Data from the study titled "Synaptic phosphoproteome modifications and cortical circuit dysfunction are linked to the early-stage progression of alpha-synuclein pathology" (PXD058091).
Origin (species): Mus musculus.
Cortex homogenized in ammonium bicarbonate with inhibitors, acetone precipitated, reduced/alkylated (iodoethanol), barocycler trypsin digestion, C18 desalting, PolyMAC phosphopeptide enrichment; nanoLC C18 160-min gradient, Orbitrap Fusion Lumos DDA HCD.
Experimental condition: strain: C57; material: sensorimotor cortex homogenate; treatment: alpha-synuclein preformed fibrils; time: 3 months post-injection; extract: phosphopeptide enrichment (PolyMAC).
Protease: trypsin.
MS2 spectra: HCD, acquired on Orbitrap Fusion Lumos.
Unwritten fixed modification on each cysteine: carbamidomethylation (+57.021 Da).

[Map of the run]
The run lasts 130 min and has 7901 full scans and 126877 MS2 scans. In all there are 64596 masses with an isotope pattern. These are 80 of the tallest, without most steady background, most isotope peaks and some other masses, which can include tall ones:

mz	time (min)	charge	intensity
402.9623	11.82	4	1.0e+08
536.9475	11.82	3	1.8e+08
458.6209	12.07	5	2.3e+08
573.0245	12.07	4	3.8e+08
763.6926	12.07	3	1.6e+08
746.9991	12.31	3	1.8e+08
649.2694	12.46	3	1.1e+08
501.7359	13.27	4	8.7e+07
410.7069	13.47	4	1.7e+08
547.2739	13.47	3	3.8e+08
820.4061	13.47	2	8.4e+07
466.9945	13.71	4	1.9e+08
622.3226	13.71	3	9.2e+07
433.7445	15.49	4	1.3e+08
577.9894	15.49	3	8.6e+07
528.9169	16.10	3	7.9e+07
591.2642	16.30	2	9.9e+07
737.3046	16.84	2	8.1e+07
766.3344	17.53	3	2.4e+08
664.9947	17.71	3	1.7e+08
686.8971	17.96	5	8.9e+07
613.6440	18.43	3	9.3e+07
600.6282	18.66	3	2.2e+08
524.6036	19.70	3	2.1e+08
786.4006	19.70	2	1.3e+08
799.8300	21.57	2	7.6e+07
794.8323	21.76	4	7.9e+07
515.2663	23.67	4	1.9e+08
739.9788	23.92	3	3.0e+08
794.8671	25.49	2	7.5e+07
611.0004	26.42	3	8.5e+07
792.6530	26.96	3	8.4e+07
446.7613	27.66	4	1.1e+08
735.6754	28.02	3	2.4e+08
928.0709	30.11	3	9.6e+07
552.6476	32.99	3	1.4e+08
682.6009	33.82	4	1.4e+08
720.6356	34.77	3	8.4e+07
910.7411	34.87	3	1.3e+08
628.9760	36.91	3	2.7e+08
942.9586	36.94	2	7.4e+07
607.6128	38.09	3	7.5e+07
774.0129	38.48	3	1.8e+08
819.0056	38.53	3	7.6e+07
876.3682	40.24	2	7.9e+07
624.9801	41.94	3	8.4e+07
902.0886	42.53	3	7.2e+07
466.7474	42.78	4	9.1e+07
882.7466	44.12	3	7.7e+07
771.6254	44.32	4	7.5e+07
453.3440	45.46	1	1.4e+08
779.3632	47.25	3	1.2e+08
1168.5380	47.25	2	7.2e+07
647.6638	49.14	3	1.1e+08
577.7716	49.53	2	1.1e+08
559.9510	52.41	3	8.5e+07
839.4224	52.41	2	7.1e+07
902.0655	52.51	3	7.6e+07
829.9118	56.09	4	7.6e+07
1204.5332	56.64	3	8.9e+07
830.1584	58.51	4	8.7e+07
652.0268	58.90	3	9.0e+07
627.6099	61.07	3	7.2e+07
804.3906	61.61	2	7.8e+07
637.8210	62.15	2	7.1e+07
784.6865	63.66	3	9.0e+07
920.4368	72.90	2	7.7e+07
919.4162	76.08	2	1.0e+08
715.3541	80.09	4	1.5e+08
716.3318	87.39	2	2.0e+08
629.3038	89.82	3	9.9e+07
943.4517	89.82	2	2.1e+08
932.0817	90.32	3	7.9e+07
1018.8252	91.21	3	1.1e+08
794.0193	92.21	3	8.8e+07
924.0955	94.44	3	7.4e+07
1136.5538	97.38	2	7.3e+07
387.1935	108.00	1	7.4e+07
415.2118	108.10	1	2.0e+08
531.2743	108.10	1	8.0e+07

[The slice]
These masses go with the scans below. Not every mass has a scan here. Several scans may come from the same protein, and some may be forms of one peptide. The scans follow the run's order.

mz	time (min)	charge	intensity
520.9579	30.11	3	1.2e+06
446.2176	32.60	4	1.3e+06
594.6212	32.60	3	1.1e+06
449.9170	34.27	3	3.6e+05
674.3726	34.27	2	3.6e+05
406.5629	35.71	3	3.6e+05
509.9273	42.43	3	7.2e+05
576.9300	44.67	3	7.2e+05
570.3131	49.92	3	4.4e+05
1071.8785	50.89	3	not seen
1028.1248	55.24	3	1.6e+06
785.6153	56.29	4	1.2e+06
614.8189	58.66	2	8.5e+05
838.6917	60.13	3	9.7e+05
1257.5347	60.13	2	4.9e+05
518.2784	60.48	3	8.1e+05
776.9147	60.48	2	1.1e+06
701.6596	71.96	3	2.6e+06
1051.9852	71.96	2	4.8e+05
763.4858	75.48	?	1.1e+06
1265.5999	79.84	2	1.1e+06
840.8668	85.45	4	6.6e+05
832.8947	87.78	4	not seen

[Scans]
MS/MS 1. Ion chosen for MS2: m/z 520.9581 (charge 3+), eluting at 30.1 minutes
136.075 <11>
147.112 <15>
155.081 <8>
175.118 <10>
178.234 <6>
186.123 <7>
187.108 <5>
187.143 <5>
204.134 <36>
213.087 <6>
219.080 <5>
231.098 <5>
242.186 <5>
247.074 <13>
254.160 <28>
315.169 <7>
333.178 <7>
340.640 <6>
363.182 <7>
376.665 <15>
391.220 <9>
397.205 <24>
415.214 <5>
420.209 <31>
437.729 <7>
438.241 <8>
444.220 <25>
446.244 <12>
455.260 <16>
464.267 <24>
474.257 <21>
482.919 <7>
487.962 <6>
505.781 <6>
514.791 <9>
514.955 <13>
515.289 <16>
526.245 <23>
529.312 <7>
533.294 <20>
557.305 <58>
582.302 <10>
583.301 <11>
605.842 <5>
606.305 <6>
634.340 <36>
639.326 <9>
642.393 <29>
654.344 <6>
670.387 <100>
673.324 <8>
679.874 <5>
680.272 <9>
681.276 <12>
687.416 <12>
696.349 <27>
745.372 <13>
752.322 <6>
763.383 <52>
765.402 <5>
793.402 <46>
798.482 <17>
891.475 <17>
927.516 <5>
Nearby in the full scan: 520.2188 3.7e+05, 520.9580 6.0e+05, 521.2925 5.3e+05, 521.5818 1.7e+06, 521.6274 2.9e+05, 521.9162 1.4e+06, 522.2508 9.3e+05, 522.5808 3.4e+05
Call: GRTELLKETISEGK
Conf.: 0.99
From: Myelin-oligodendrocyte glycoprotein (Mog, Q61885)
Peak identities:
mz,ion
147.112,y1
186.123,y2-H2O
187.108,y2-NH3
204.134,y2
213.087,int(TE-H2O)
231.098,int(TE)
242.186,int(LK)
315.169,y3-H2O
333.178,y3
420.209,y4
437.729,y8-NH3^2+
444.220,b4
446.244,y8^2+
455.260,b8-H2O^2+
464.267,b8^2+
505.781,b9-H2O^2+
514.791,b9^2+
514.955,p-H2O^3+
515.289,p-NH3^3+
529.312,a5
533.294,y5
557.305,b5
605.842,b11-H2O^2+
634.340,y6
642.393,a6
670.387,b6
745.372,y7-H2O
763.383,y7
798.482,b7
891.475,y8
927.516,b8

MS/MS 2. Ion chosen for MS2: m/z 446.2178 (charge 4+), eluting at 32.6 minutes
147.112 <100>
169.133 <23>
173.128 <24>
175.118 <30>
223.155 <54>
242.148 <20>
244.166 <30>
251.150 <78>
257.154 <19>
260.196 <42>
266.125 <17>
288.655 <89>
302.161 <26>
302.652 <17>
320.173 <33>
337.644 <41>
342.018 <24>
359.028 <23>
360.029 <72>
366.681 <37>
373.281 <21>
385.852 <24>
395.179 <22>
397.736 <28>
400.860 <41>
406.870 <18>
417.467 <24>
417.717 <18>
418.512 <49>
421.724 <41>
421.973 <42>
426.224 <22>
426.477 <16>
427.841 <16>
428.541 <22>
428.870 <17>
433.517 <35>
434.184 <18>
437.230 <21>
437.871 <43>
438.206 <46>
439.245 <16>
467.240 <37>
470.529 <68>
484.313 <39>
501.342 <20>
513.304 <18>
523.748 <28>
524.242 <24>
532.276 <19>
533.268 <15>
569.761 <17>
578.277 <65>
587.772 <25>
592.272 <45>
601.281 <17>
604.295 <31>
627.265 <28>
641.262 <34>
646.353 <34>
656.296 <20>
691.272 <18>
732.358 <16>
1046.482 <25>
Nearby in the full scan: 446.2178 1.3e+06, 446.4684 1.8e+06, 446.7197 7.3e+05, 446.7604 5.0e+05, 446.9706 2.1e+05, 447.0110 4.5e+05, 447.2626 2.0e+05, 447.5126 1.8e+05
Call: HIS[Phospho]FHQEQGHQLLK
Conf.: 0.99
From: Thiopurine S-methyltransferase (Tpmt, O55060)
Peak identities:
mz,ion
147.112,y1
223.155,a2
242.148,int(QL)
251.150,b2
260.196,y2
266.125,int(HQ)
302.652,b5-H3PO4^2+
320.173,b3-H3PO4
366.681,b6-H3PO4^2+
373.281,y3
421.724,p-H3PO4^4+
421.973,p-H3PO4^4+ 13C
427.841,b10^3+
467.240,b4-H3PO4
470.529,b11^3+
484.313,y4-NH3
501.342,y4
523.748,b9-H3PO4^2+
532.276,y9-NH3^2+
592.272,b10-H3PO4^2+
604.295,b5-H3PO4
641.262,b10^2+
656.296,b11-H3PO4^2+
732.358,b6-H3PO4
1046.482,b9-H3PO4

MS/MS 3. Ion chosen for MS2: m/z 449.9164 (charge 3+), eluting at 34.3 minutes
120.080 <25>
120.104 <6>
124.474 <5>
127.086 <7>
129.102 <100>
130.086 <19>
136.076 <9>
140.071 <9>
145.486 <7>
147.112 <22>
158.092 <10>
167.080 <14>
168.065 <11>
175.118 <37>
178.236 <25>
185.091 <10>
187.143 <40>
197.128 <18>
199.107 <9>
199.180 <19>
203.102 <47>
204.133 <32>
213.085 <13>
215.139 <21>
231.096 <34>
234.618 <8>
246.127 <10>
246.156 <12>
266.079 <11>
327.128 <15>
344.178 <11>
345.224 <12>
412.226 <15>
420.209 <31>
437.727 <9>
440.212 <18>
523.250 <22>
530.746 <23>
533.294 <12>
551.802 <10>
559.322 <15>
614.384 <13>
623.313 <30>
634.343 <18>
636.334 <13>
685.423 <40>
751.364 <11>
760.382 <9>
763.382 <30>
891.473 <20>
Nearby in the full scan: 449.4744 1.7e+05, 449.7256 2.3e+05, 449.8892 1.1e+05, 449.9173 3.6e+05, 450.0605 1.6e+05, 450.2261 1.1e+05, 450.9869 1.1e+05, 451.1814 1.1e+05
Compared with scan 1, this peptide measures about 213.13 Da lighter. Recurring here: that scan's y1, y2, y4, y5, y6, y7 and y8. Shifted by that mass: scan 1's b4 to 231.096 (b2 here), b5 to 344.178 (b3 here).
Call: TELLKETISEGK
Conf.: 0.99
From: Myelin-oligodendrocyte glycoprotein (Mog, Q61885)
Peak identities:
mz,ion
129.102,y1-H2O
130.086,y1-NH3
147.112,y1
203.102,a2
204.133,y2
213.085,b2-H2O
231.096,b2
344.178,b3
420.209,y4
437.727,y8-NH3^2+
533.294,y5
559.322,y10^2+
634.343,y6
763.382,y7
891.473,y8

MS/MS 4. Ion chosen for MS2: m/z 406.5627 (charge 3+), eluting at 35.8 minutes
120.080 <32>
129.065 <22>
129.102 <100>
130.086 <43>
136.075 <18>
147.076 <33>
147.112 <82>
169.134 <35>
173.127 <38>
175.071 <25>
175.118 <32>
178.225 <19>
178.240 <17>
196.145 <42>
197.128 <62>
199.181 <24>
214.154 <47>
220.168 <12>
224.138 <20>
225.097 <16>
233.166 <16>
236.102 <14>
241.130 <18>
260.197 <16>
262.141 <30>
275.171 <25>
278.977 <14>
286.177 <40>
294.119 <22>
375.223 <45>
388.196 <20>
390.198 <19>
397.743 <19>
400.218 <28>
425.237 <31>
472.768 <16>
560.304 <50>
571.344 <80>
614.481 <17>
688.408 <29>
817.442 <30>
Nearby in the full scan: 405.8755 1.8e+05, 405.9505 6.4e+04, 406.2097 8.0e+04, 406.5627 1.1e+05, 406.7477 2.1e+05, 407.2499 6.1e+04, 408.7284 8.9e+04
Call: SSLLEKGLDGAK
Conf.: 0.98
From: Dermcidin (DCD, P81605, Homo sapiens), a common contaminant
Peak identities:
mz,ion
129.102,y1-H2O
130.086,y1-NH3
147.076,a2
147.112,y1
175.071,b2
275.171,y3
390.198,y4
400.218,y8-H2O^2+
560.304,y6
817.442,y8

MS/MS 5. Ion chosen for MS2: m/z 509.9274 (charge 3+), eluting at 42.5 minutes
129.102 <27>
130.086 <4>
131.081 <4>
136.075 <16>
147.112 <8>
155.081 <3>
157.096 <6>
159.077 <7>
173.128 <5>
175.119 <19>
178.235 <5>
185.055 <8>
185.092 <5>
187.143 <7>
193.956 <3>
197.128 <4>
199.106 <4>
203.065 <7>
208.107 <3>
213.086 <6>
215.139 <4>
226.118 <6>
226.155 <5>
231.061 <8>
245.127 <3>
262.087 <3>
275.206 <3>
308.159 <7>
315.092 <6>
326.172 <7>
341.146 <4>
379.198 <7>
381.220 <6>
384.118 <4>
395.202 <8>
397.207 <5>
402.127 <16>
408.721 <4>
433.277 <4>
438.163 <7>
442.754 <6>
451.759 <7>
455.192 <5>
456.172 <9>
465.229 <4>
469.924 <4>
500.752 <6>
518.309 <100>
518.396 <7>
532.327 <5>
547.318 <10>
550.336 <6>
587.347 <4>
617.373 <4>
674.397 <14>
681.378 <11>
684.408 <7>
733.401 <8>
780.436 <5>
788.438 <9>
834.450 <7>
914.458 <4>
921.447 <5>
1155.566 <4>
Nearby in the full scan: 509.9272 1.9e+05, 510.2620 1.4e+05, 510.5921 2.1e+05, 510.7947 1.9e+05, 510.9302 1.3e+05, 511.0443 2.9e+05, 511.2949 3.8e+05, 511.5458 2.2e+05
Call: TGTLTCNVMQFKK
Conf.: 0.90
From: Phospholipid-transporting ATPase IA (Atp8a1, P70704)
Peak identities:
mz,ion
129.102,y1-H2O
130.086,y1-NH3
131.081,a2
147.112,y1
159.077,b2
275.206,y2
532.327,y4-H2O
550.336,y4
681.378,y5
780.436,y6
1155.566,y9

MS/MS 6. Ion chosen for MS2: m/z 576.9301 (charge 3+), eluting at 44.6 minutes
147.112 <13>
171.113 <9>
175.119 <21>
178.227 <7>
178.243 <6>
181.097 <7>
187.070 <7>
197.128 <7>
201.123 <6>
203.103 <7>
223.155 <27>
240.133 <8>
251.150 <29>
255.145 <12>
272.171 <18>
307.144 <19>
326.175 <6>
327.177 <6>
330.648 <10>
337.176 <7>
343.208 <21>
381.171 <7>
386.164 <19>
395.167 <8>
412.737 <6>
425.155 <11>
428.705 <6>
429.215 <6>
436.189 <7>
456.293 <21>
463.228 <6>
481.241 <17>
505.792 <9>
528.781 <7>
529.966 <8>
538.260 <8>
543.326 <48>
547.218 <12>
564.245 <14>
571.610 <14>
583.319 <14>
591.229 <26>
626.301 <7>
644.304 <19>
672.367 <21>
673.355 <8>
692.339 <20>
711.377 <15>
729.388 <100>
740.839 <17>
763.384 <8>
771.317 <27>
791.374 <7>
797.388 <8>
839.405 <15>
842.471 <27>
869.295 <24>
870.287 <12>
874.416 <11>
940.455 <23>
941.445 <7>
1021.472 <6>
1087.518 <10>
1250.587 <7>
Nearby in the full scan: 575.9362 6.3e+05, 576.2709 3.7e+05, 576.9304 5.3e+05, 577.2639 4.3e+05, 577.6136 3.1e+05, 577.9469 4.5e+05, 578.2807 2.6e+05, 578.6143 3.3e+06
Call: TRS[Phospho]PS[Phospho]PTLGESLAPR
Conf.: 0.85
Alternatives: T[Phospho]RSPS[Phospho]PTLGESLAPR - 0.15
From: Pleckstrin homology-like domain family B member 1 (Phldb1, Q6PDH0)
Peak identities under the best match:
mz,ion
171.113,int(LG)
175.119,y1
187.070,int(GE)
201.123,int(SL)
255.145,y2-NH3
272.171,y2
327.177,b3-H3PO4
343.208,y3
395.167,b7-H3PO4^2+
412.737,y8-H2O^2+
425.155,b3
456.293,y4
543.326,y5
591.229,b5-H3PO4
644.304,y12-NH3^2+
672.367,y6
711.377,y7-H2O
729.388,y7
842.471,y8
869.295,b7-H2O

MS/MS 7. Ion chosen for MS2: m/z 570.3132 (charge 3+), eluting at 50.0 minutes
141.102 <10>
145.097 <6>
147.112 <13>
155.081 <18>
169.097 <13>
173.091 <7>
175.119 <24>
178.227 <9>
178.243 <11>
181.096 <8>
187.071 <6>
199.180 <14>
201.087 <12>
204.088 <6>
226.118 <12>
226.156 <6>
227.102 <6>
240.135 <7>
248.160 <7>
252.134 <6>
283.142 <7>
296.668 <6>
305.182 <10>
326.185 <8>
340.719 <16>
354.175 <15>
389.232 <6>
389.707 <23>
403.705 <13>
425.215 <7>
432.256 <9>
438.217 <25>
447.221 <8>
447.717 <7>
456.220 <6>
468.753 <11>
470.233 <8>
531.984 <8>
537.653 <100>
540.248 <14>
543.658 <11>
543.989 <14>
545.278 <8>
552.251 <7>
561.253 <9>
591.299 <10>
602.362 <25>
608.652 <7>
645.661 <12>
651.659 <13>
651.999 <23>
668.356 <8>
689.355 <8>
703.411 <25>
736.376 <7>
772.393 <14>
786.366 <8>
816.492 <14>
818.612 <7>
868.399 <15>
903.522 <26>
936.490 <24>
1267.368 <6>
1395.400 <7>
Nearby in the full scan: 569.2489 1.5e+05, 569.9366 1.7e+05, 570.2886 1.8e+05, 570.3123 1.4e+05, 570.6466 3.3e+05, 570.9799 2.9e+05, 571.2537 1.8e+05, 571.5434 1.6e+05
Call: RRLS[Phospho]NVSLTGLGTVR
Conf.: 0.99
From: Serine/threonine-protein kinase D1 (Prkd1, Q62101)
Peak identities:
mz,ion
175.119,y1
248.160,b4-H3PO4^2+
305.182,b5-H3PO4^2+
354.175,b5^2+
403.705,b6^2+
432.256,y4
438.217,b7-H2O^2+
447.221,b7^2+
537.653,p-H3PO4^3+
545.278,b9-H2O^2+
602.362,y6
703.411,y7
816.492,y8
903.522,y9

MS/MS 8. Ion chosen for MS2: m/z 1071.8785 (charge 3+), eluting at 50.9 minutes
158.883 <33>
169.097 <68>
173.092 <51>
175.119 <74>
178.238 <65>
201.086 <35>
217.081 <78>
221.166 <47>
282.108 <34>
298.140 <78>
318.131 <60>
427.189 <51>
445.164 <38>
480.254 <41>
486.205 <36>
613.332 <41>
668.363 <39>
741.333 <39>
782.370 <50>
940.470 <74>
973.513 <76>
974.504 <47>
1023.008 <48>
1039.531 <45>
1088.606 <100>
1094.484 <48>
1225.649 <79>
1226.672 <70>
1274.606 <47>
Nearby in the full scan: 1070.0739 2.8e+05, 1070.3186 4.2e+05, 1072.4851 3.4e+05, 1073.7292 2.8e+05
Call: not identified

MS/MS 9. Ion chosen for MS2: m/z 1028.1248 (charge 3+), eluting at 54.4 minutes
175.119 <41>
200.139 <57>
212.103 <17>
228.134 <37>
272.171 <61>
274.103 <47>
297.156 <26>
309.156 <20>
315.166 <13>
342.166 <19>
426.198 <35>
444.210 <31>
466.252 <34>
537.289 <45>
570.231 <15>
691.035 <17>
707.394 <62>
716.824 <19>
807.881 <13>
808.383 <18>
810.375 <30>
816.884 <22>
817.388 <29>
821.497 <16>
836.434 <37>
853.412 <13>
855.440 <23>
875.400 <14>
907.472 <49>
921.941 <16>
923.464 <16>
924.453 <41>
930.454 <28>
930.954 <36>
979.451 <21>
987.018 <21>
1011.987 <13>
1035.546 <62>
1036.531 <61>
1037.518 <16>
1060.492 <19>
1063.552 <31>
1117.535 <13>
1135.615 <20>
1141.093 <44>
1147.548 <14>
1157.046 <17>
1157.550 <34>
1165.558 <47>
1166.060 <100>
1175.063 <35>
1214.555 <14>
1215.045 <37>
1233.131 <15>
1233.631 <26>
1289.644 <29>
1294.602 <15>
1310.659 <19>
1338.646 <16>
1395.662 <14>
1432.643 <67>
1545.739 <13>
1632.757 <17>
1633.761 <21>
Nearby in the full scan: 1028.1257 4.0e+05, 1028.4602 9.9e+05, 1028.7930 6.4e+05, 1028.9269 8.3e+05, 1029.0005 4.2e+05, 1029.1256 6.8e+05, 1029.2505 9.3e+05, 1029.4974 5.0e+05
Call: TGDLGIPPNPEDRS[Phospho]PS[Phospho]PEPIYNSEGKR
Conf.: 0.90
From: Splicing factor 1 (Sf1, Q64213)
Peak identities:
mz,ion
175.119,y1
274.103,b3
426.198,b5-H2O
444.210,b5
853.412,y7
1063.552,y9
1214.555,y21-H3PO4^2+
1289.644,y11

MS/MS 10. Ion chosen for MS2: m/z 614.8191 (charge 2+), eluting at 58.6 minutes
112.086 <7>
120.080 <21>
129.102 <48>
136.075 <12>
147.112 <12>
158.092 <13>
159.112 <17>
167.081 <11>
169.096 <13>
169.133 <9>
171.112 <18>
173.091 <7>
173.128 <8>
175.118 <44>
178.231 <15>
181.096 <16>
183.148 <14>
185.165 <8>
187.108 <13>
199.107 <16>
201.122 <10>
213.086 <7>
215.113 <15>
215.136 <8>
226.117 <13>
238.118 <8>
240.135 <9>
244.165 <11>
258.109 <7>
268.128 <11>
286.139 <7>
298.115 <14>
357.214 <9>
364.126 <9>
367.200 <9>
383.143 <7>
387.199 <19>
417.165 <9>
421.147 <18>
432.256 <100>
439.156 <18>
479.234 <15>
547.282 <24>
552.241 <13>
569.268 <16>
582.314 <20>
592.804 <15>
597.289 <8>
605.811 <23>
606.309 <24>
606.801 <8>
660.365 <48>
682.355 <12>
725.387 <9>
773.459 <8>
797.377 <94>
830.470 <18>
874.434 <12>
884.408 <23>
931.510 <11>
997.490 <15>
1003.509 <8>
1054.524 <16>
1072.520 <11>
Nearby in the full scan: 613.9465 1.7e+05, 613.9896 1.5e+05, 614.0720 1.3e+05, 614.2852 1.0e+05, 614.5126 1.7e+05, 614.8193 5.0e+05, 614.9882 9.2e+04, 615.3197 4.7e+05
Call: RAEPDLDEKR
Conf.: 0.98
From: Heparan-alpha-glucosaminide N-acetyltransferase (Hgsnat, Q3UDW8)
Peak identities:
mz,ion
112.086,imm(R-NH3)
158.092,y1-NH3
175.118,y1
213.086,int(PD)
432.256,y3
547.282,y4
552.241,b5-NH3
569.268,b5
605.811,p-H2O^2+
606.309,p-NH3^2+
660.365,y5
682.355,b6
797.377,b7
1054.524,b9
1072.520,y9

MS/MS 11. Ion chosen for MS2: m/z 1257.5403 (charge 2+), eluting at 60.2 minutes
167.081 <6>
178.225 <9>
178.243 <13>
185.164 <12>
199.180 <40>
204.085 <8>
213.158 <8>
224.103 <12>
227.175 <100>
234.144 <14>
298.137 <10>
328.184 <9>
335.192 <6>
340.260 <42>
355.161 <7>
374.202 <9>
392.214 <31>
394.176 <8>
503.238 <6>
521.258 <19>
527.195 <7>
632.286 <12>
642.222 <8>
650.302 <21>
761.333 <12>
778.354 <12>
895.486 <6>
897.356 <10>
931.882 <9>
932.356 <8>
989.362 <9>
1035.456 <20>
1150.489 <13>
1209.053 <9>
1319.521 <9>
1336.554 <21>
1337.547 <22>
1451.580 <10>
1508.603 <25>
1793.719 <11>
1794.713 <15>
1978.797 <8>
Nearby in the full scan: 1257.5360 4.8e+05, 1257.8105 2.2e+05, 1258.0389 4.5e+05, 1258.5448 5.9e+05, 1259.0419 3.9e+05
Call: ILLVDS[Phospho]PGMGDGEDEQQEEGTSK
Conf.: 0.99
From: General transcription factor 3C polypeptide 4 (Gtf3c4, Q8BMQ2)
Peak identities:
mz,ion
185.164,int(LV-CO)
199.180,a2
213.158,int(LV)
227.175,b2
234.144,y2
328.184,int(LVD)
335.192,y3
340.260,b3
374.202,y4-H2O
392.214,y4
503.238,y5-H2O
521.258,y5
632.286,y6-H2O
650.302,y6
761.333,y7-NH3
778.354,y7
897.356,y17^2+
931.882,y18-H3PO4^2+
1035.456,y9
1150.489,y10
1319.521,y12-NH3
1336.554,y12
1337.547,y12 13C
1451.580,y13
1508.603,y14
1793.719,y17
1794.713,y17 13C

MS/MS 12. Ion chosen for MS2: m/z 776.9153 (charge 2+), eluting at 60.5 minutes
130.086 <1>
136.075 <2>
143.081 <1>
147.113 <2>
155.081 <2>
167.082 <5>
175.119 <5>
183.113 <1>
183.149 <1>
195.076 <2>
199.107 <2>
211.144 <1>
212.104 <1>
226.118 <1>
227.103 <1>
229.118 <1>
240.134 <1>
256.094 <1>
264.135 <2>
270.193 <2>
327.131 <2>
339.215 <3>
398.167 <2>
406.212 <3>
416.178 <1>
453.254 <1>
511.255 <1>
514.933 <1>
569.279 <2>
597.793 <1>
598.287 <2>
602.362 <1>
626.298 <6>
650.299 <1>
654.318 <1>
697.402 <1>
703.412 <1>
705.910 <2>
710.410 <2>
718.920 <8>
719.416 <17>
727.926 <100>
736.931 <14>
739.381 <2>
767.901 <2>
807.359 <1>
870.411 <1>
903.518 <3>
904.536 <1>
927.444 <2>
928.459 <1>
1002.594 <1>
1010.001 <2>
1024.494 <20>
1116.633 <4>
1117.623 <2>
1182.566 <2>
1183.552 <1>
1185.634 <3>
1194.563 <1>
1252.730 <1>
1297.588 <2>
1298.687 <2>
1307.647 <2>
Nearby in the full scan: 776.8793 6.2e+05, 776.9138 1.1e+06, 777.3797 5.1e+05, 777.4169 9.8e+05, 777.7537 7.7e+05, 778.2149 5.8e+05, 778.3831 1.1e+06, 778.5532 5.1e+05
Against scan 7, the neutral mass is about 156.10 Da lighter. The peaks in common include scan 7's y1, y6, y7 and y9.
Call: RLS[Phospho]NVSLTGLGTVR
Conf.: 0.99
From: Serine/threonine-protein kinase D1 (Prkd1, Q62101)
Peak identities:
mz,ion
175.119,y1
270.193,b2
339.215,b3-H3PO4
453.254,b4-H3PO4
602.362,y6
650.299,b5
703.412,y7
727.926,p-H3PO4^2+
767.901,p-H2O^2+
903.518,y9
1002.594,y10
1116.633,y11

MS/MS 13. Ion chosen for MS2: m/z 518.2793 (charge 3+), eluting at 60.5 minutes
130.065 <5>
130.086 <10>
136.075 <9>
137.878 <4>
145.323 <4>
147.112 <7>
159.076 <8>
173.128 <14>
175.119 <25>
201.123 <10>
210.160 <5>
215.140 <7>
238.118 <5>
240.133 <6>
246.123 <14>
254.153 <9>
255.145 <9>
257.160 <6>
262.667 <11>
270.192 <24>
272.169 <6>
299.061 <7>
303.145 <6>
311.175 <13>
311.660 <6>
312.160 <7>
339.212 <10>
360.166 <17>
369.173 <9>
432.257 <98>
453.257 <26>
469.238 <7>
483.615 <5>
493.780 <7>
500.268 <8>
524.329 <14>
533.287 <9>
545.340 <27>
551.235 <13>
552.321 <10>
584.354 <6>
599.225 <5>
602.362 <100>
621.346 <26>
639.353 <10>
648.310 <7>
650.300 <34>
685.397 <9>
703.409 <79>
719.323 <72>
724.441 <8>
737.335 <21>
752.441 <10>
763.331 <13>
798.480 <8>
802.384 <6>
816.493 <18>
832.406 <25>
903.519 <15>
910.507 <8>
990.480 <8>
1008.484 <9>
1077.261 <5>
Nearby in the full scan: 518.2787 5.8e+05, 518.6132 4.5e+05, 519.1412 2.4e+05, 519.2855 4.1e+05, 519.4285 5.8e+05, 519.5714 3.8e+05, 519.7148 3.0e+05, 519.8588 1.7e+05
Same neutral mass as scan 12, at another charge and at about the same time. Recurring here: that scan's b2, b5, y1, y6, y7 and y9.
Call: RLS[Phospho]NVSLTGLGTVR
Conf.: 0.99
From: Serine/threonine-protein kinase D1 (Prkd1, Q62101)
Peak identities:
mz,ion
159.076,int(TG)
173.128,int(SL-CO)
175.119,y1
201.123,int(SL)
215.140,int(LT)
257.160,y2-NH3
270.192,b2
339.212,b3-H3PO4
360.166,b6-H2O^2+
369.173,b6^2+
432.257,y4
453.257,b4-H3PO4
545.340,y5
551.235,b4
552.321,b5-H3PO4
584.354,y6-H2O
602.362,y6
639.353,b6-H3PO4
650.300,b5
685.397,y7-H2O
703.409,y7
719.323,b6-H2O
737.335,b6
752.441,b7-H3PO4
798.480,y8-H2O
816.493,y8
832.406,b7-H2O
903.519,y9
910.507,b9-H3PO4
990.480,b9-H2O
1008.484,b9

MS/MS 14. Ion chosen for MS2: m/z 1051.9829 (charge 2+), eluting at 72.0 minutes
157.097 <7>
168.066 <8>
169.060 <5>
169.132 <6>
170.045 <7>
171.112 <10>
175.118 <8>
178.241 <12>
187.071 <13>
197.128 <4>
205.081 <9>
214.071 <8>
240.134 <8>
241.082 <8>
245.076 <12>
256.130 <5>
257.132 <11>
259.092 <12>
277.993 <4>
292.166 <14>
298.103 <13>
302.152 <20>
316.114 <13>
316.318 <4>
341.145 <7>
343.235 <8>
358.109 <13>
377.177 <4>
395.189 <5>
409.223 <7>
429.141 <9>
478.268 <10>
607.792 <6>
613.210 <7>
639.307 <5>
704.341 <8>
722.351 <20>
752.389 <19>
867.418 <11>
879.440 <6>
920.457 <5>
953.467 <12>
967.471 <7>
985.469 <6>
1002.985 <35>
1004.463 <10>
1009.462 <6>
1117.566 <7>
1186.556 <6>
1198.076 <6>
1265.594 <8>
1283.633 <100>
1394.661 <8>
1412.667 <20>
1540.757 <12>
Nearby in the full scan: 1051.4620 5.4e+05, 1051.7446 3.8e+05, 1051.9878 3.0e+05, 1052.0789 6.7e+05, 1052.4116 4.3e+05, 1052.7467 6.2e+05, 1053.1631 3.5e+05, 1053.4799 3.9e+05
Call: VAMYKEPS[Phospho]LHDLTEFSR
Conf.: 0.99
From: Fibroblast growth factor 13 (Fgf13, P70377)
Peak identities:
mz,ion
171.112,b2
175.118,y1
292.166,int(YK)
302.152,b3
409.223,y3
639.307,y5
704.341,b6-H2O
722.351,b6
752.389,y6
867.418,y7
953.467,y16-H3PO4^2+
1002.985,p-H3PO4^2+
1117.566,y9
1283.633,y11-H3PO4
1412.667,y12-H3PO4
1540.757,y13-H3PO4

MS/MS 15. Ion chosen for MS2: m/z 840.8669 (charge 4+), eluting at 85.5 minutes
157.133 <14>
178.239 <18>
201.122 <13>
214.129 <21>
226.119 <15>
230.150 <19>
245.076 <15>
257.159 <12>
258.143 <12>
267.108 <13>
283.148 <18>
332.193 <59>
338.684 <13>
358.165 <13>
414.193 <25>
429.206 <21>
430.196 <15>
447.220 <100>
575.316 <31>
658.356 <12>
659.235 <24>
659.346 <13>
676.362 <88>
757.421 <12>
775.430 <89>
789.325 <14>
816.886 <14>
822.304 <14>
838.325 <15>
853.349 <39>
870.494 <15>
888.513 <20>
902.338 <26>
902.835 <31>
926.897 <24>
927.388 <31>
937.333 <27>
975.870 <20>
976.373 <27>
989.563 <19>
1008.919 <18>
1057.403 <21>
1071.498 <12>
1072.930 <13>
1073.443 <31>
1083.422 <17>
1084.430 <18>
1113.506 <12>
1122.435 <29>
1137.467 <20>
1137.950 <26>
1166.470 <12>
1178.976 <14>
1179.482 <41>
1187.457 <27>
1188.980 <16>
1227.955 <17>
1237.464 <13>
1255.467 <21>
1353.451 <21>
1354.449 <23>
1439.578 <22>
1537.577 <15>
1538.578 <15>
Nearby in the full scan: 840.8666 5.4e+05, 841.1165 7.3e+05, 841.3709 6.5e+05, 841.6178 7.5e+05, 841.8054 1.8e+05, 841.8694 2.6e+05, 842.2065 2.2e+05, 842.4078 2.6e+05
Call: RGS[Phospho]MFYDEDGDLAHEFYEETIVTKN[Deamidated]GQK
Conf.: 0.90
From: Tumor suppressor candidate 2 (Tusc2, Q9WVF8)
Peak identities:
mz,ion
201.122,int(VT)
214.129,b2
230.150,int(TK)
245.076,int(DE)
257.159,y2-H2O
258.143,y2-NH3
267.108,int(HE)
283.148,b3-H3PO4
332.193,y3
338.684,y6^2+
414.193,b4-H3PO4
429.206,y4-H2O
430.196,y4-NH3
447.220,y4
575.316,y5
658.356,y6-H2O
659.235,b5
676.362,y6
757.421,y7-H2O
775.430,y7
822.304,b6
853.349,b15-H3PO4^2+
888.513,y8
902.338,b15^2+
902.835,b15^2+ 13C
937.333,b7
975.870,b16^2+
976.373,b16^2+ 13C
989.563,y9
1057.403,b17^2+
1072.930,b18-H3PO4^2+
1083.422,b9-H3PO4
1084.430,b9-H3PO4 13C
1137.467,b19-H3PO4^2+
1227.955,b20-H2O^2+
1255.467,b11-H3PO4
1353.451,b11
1354.449,b11 13C
1439.578,b13-H3PO4
1537.577,b13
1538.578,b13 13C

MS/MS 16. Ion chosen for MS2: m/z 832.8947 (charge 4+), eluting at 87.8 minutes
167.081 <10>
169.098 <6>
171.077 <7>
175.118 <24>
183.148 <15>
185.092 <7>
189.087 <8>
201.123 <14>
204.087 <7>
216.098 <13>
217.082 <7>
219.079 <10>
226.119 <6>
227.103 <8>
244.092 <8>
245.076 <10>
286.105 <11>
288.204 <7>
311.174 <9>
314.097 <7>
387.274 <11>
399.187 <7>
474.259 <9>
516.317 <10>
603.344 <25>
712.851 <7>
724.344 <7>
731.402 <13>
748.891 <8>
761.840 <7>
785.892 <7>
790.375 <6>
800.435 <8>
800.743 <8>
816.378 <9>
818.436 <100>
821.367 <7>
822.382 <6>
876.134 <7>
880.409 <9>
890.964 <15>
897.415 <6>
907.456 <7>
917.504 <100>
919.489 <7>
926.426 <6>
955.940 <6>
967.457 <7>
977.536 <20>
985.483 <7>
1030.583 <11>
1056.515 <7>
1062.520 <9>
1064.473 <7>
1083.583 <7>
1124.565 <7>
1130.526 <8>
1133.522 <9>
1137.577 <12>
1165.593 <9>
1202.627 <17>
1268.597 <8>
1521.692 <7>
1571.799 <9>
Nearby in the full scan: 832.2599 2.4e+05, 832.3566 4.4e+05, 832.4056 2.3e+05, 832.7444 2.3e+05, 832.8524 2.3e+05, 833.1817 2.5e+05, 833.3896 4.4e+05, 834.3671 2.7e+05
Call: SES[Phospho]LQQNLLHGYAFSQDENGIVSQSEVIR
Conf.: 0.75
Alternatives: SESLQQNLLHGYAFS[Phospho]QDENGIVSQSEVIR - 0.10; S[Phospho]ESLQQNLLHGYAFSQDENGIVSQSEVIR - 0.05; SESLQQNLLHGY[Phospho]AFSQDENGIVSQSEVIR - 0.05
From: Phospholipid-transporting ATPase IA (Atp8a1, P70704)
Peak identities under the best match:
mz,ion
175.118,y1
189.087,a2
216.098,int(SQ)
217.082,b2
244.092,int(QD)
245.076,int(DE)
286.105,b3-H3PO4
288.204,y2
387.274,y3
399.187,b4-H3PO4
516.317,y4
603.344,y5
731.402,y6
785.892,b14-H3PO4^2+
800.435,y7-H2O
818.436,y7
917.504,y8
1030.583,y9
1521.692,b13

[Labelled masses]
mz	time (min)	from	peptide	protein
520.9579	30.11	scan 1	GRTELLKETISEGK	Mog
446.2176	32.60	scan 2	HIS[Phospho]FHQEQGHQLLK	Tpmt
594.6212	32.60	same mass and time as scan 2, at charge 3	HIS[Phospho]FHQEQGHQLLK	Tpmt
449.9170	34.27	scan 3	TELLKETISEGK	Mog
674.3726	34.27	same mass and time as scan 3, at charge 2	TELLKETISEGK	Mog
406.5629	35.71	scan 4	SSLLEKGLDGAK	DCD of Homo sapiens, a contaminant
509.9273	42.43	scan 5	TGTLTCNVMQFKK	Atp8a1
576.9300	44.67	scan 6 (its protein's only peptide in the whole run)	TRS[Phospho]PS[Phospho]PTLGESLAPR (site uncertain)	Phldb1 (rests on one peptide)
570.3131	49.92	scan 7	RRLS[Phospho]NVSLTGLGTVR	Prkd1
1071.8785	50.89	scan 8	unknown	-
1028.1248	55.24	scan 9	TGDLGIPPNPEDRS[Phospho]PS[Phospho]PEPIYNSEGKR	Sf1
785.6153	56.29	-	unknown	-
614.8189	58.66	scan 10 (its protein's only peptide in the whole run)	RAEPDLDEKR	Hgsnat (rests on one peptide)
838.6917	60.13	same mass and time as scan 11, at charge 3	ILLVDS[Phospho]PGMGDGEDEQQEEGTSK	Gtf3c4
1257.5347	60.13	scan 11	ILLVDS[Phospho]PGMGDGEDEQQEEGTSK	Gtf3c4
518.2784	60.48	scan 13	RLS[Phospho]NVSLTGLGTVR	Prkd1
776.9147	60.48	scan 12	RLS[Phospho]NVSLTGLGTVR	Prkd1
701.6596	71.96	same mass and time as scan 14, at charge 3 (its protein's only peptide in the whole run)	VAMYKEPS[Phospho]LHDLTEFSR	Fgf13 (rests on one peptide)
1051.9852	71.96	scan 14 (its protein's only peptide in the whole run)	VAMYKEPS[Phospho]LHDLTEFSR	Fgf13 (rests on one peptide)
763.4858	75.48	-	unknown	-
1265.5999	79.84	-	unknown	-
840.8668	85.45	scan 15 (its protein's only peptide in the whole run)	RGS[Phospho]MFYDEDGDLAHEFYEETIVTKN[Deamidated]GQK	Tusc2 (rests on one peptide)
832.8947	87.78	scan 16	SES[Phospho]LQQNLLHGYAFSQDENGIVSQSEVIR (site uncertain)	Atp8a1

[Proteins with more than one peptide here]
- Scans 1 and 3: 2 peptides of Myelin-oligodendrocyte glycoprotein (Mog, Q61885). These scans cover residues 95-108 of its 246 residues.
- Scans 5 and 16: 2 peptides of Phospholipid-transporting ATPase IA (Atp8a1, P70704). These scans cover residues 411-423 and 1124-1152 of its 1164 residues.
- Scans 7, 12 and 13: 2 peptides of Serine/threonine-protein kinase D1 (Prkd1, Q62101). These scans cover residues 200-214 of its 918 residues.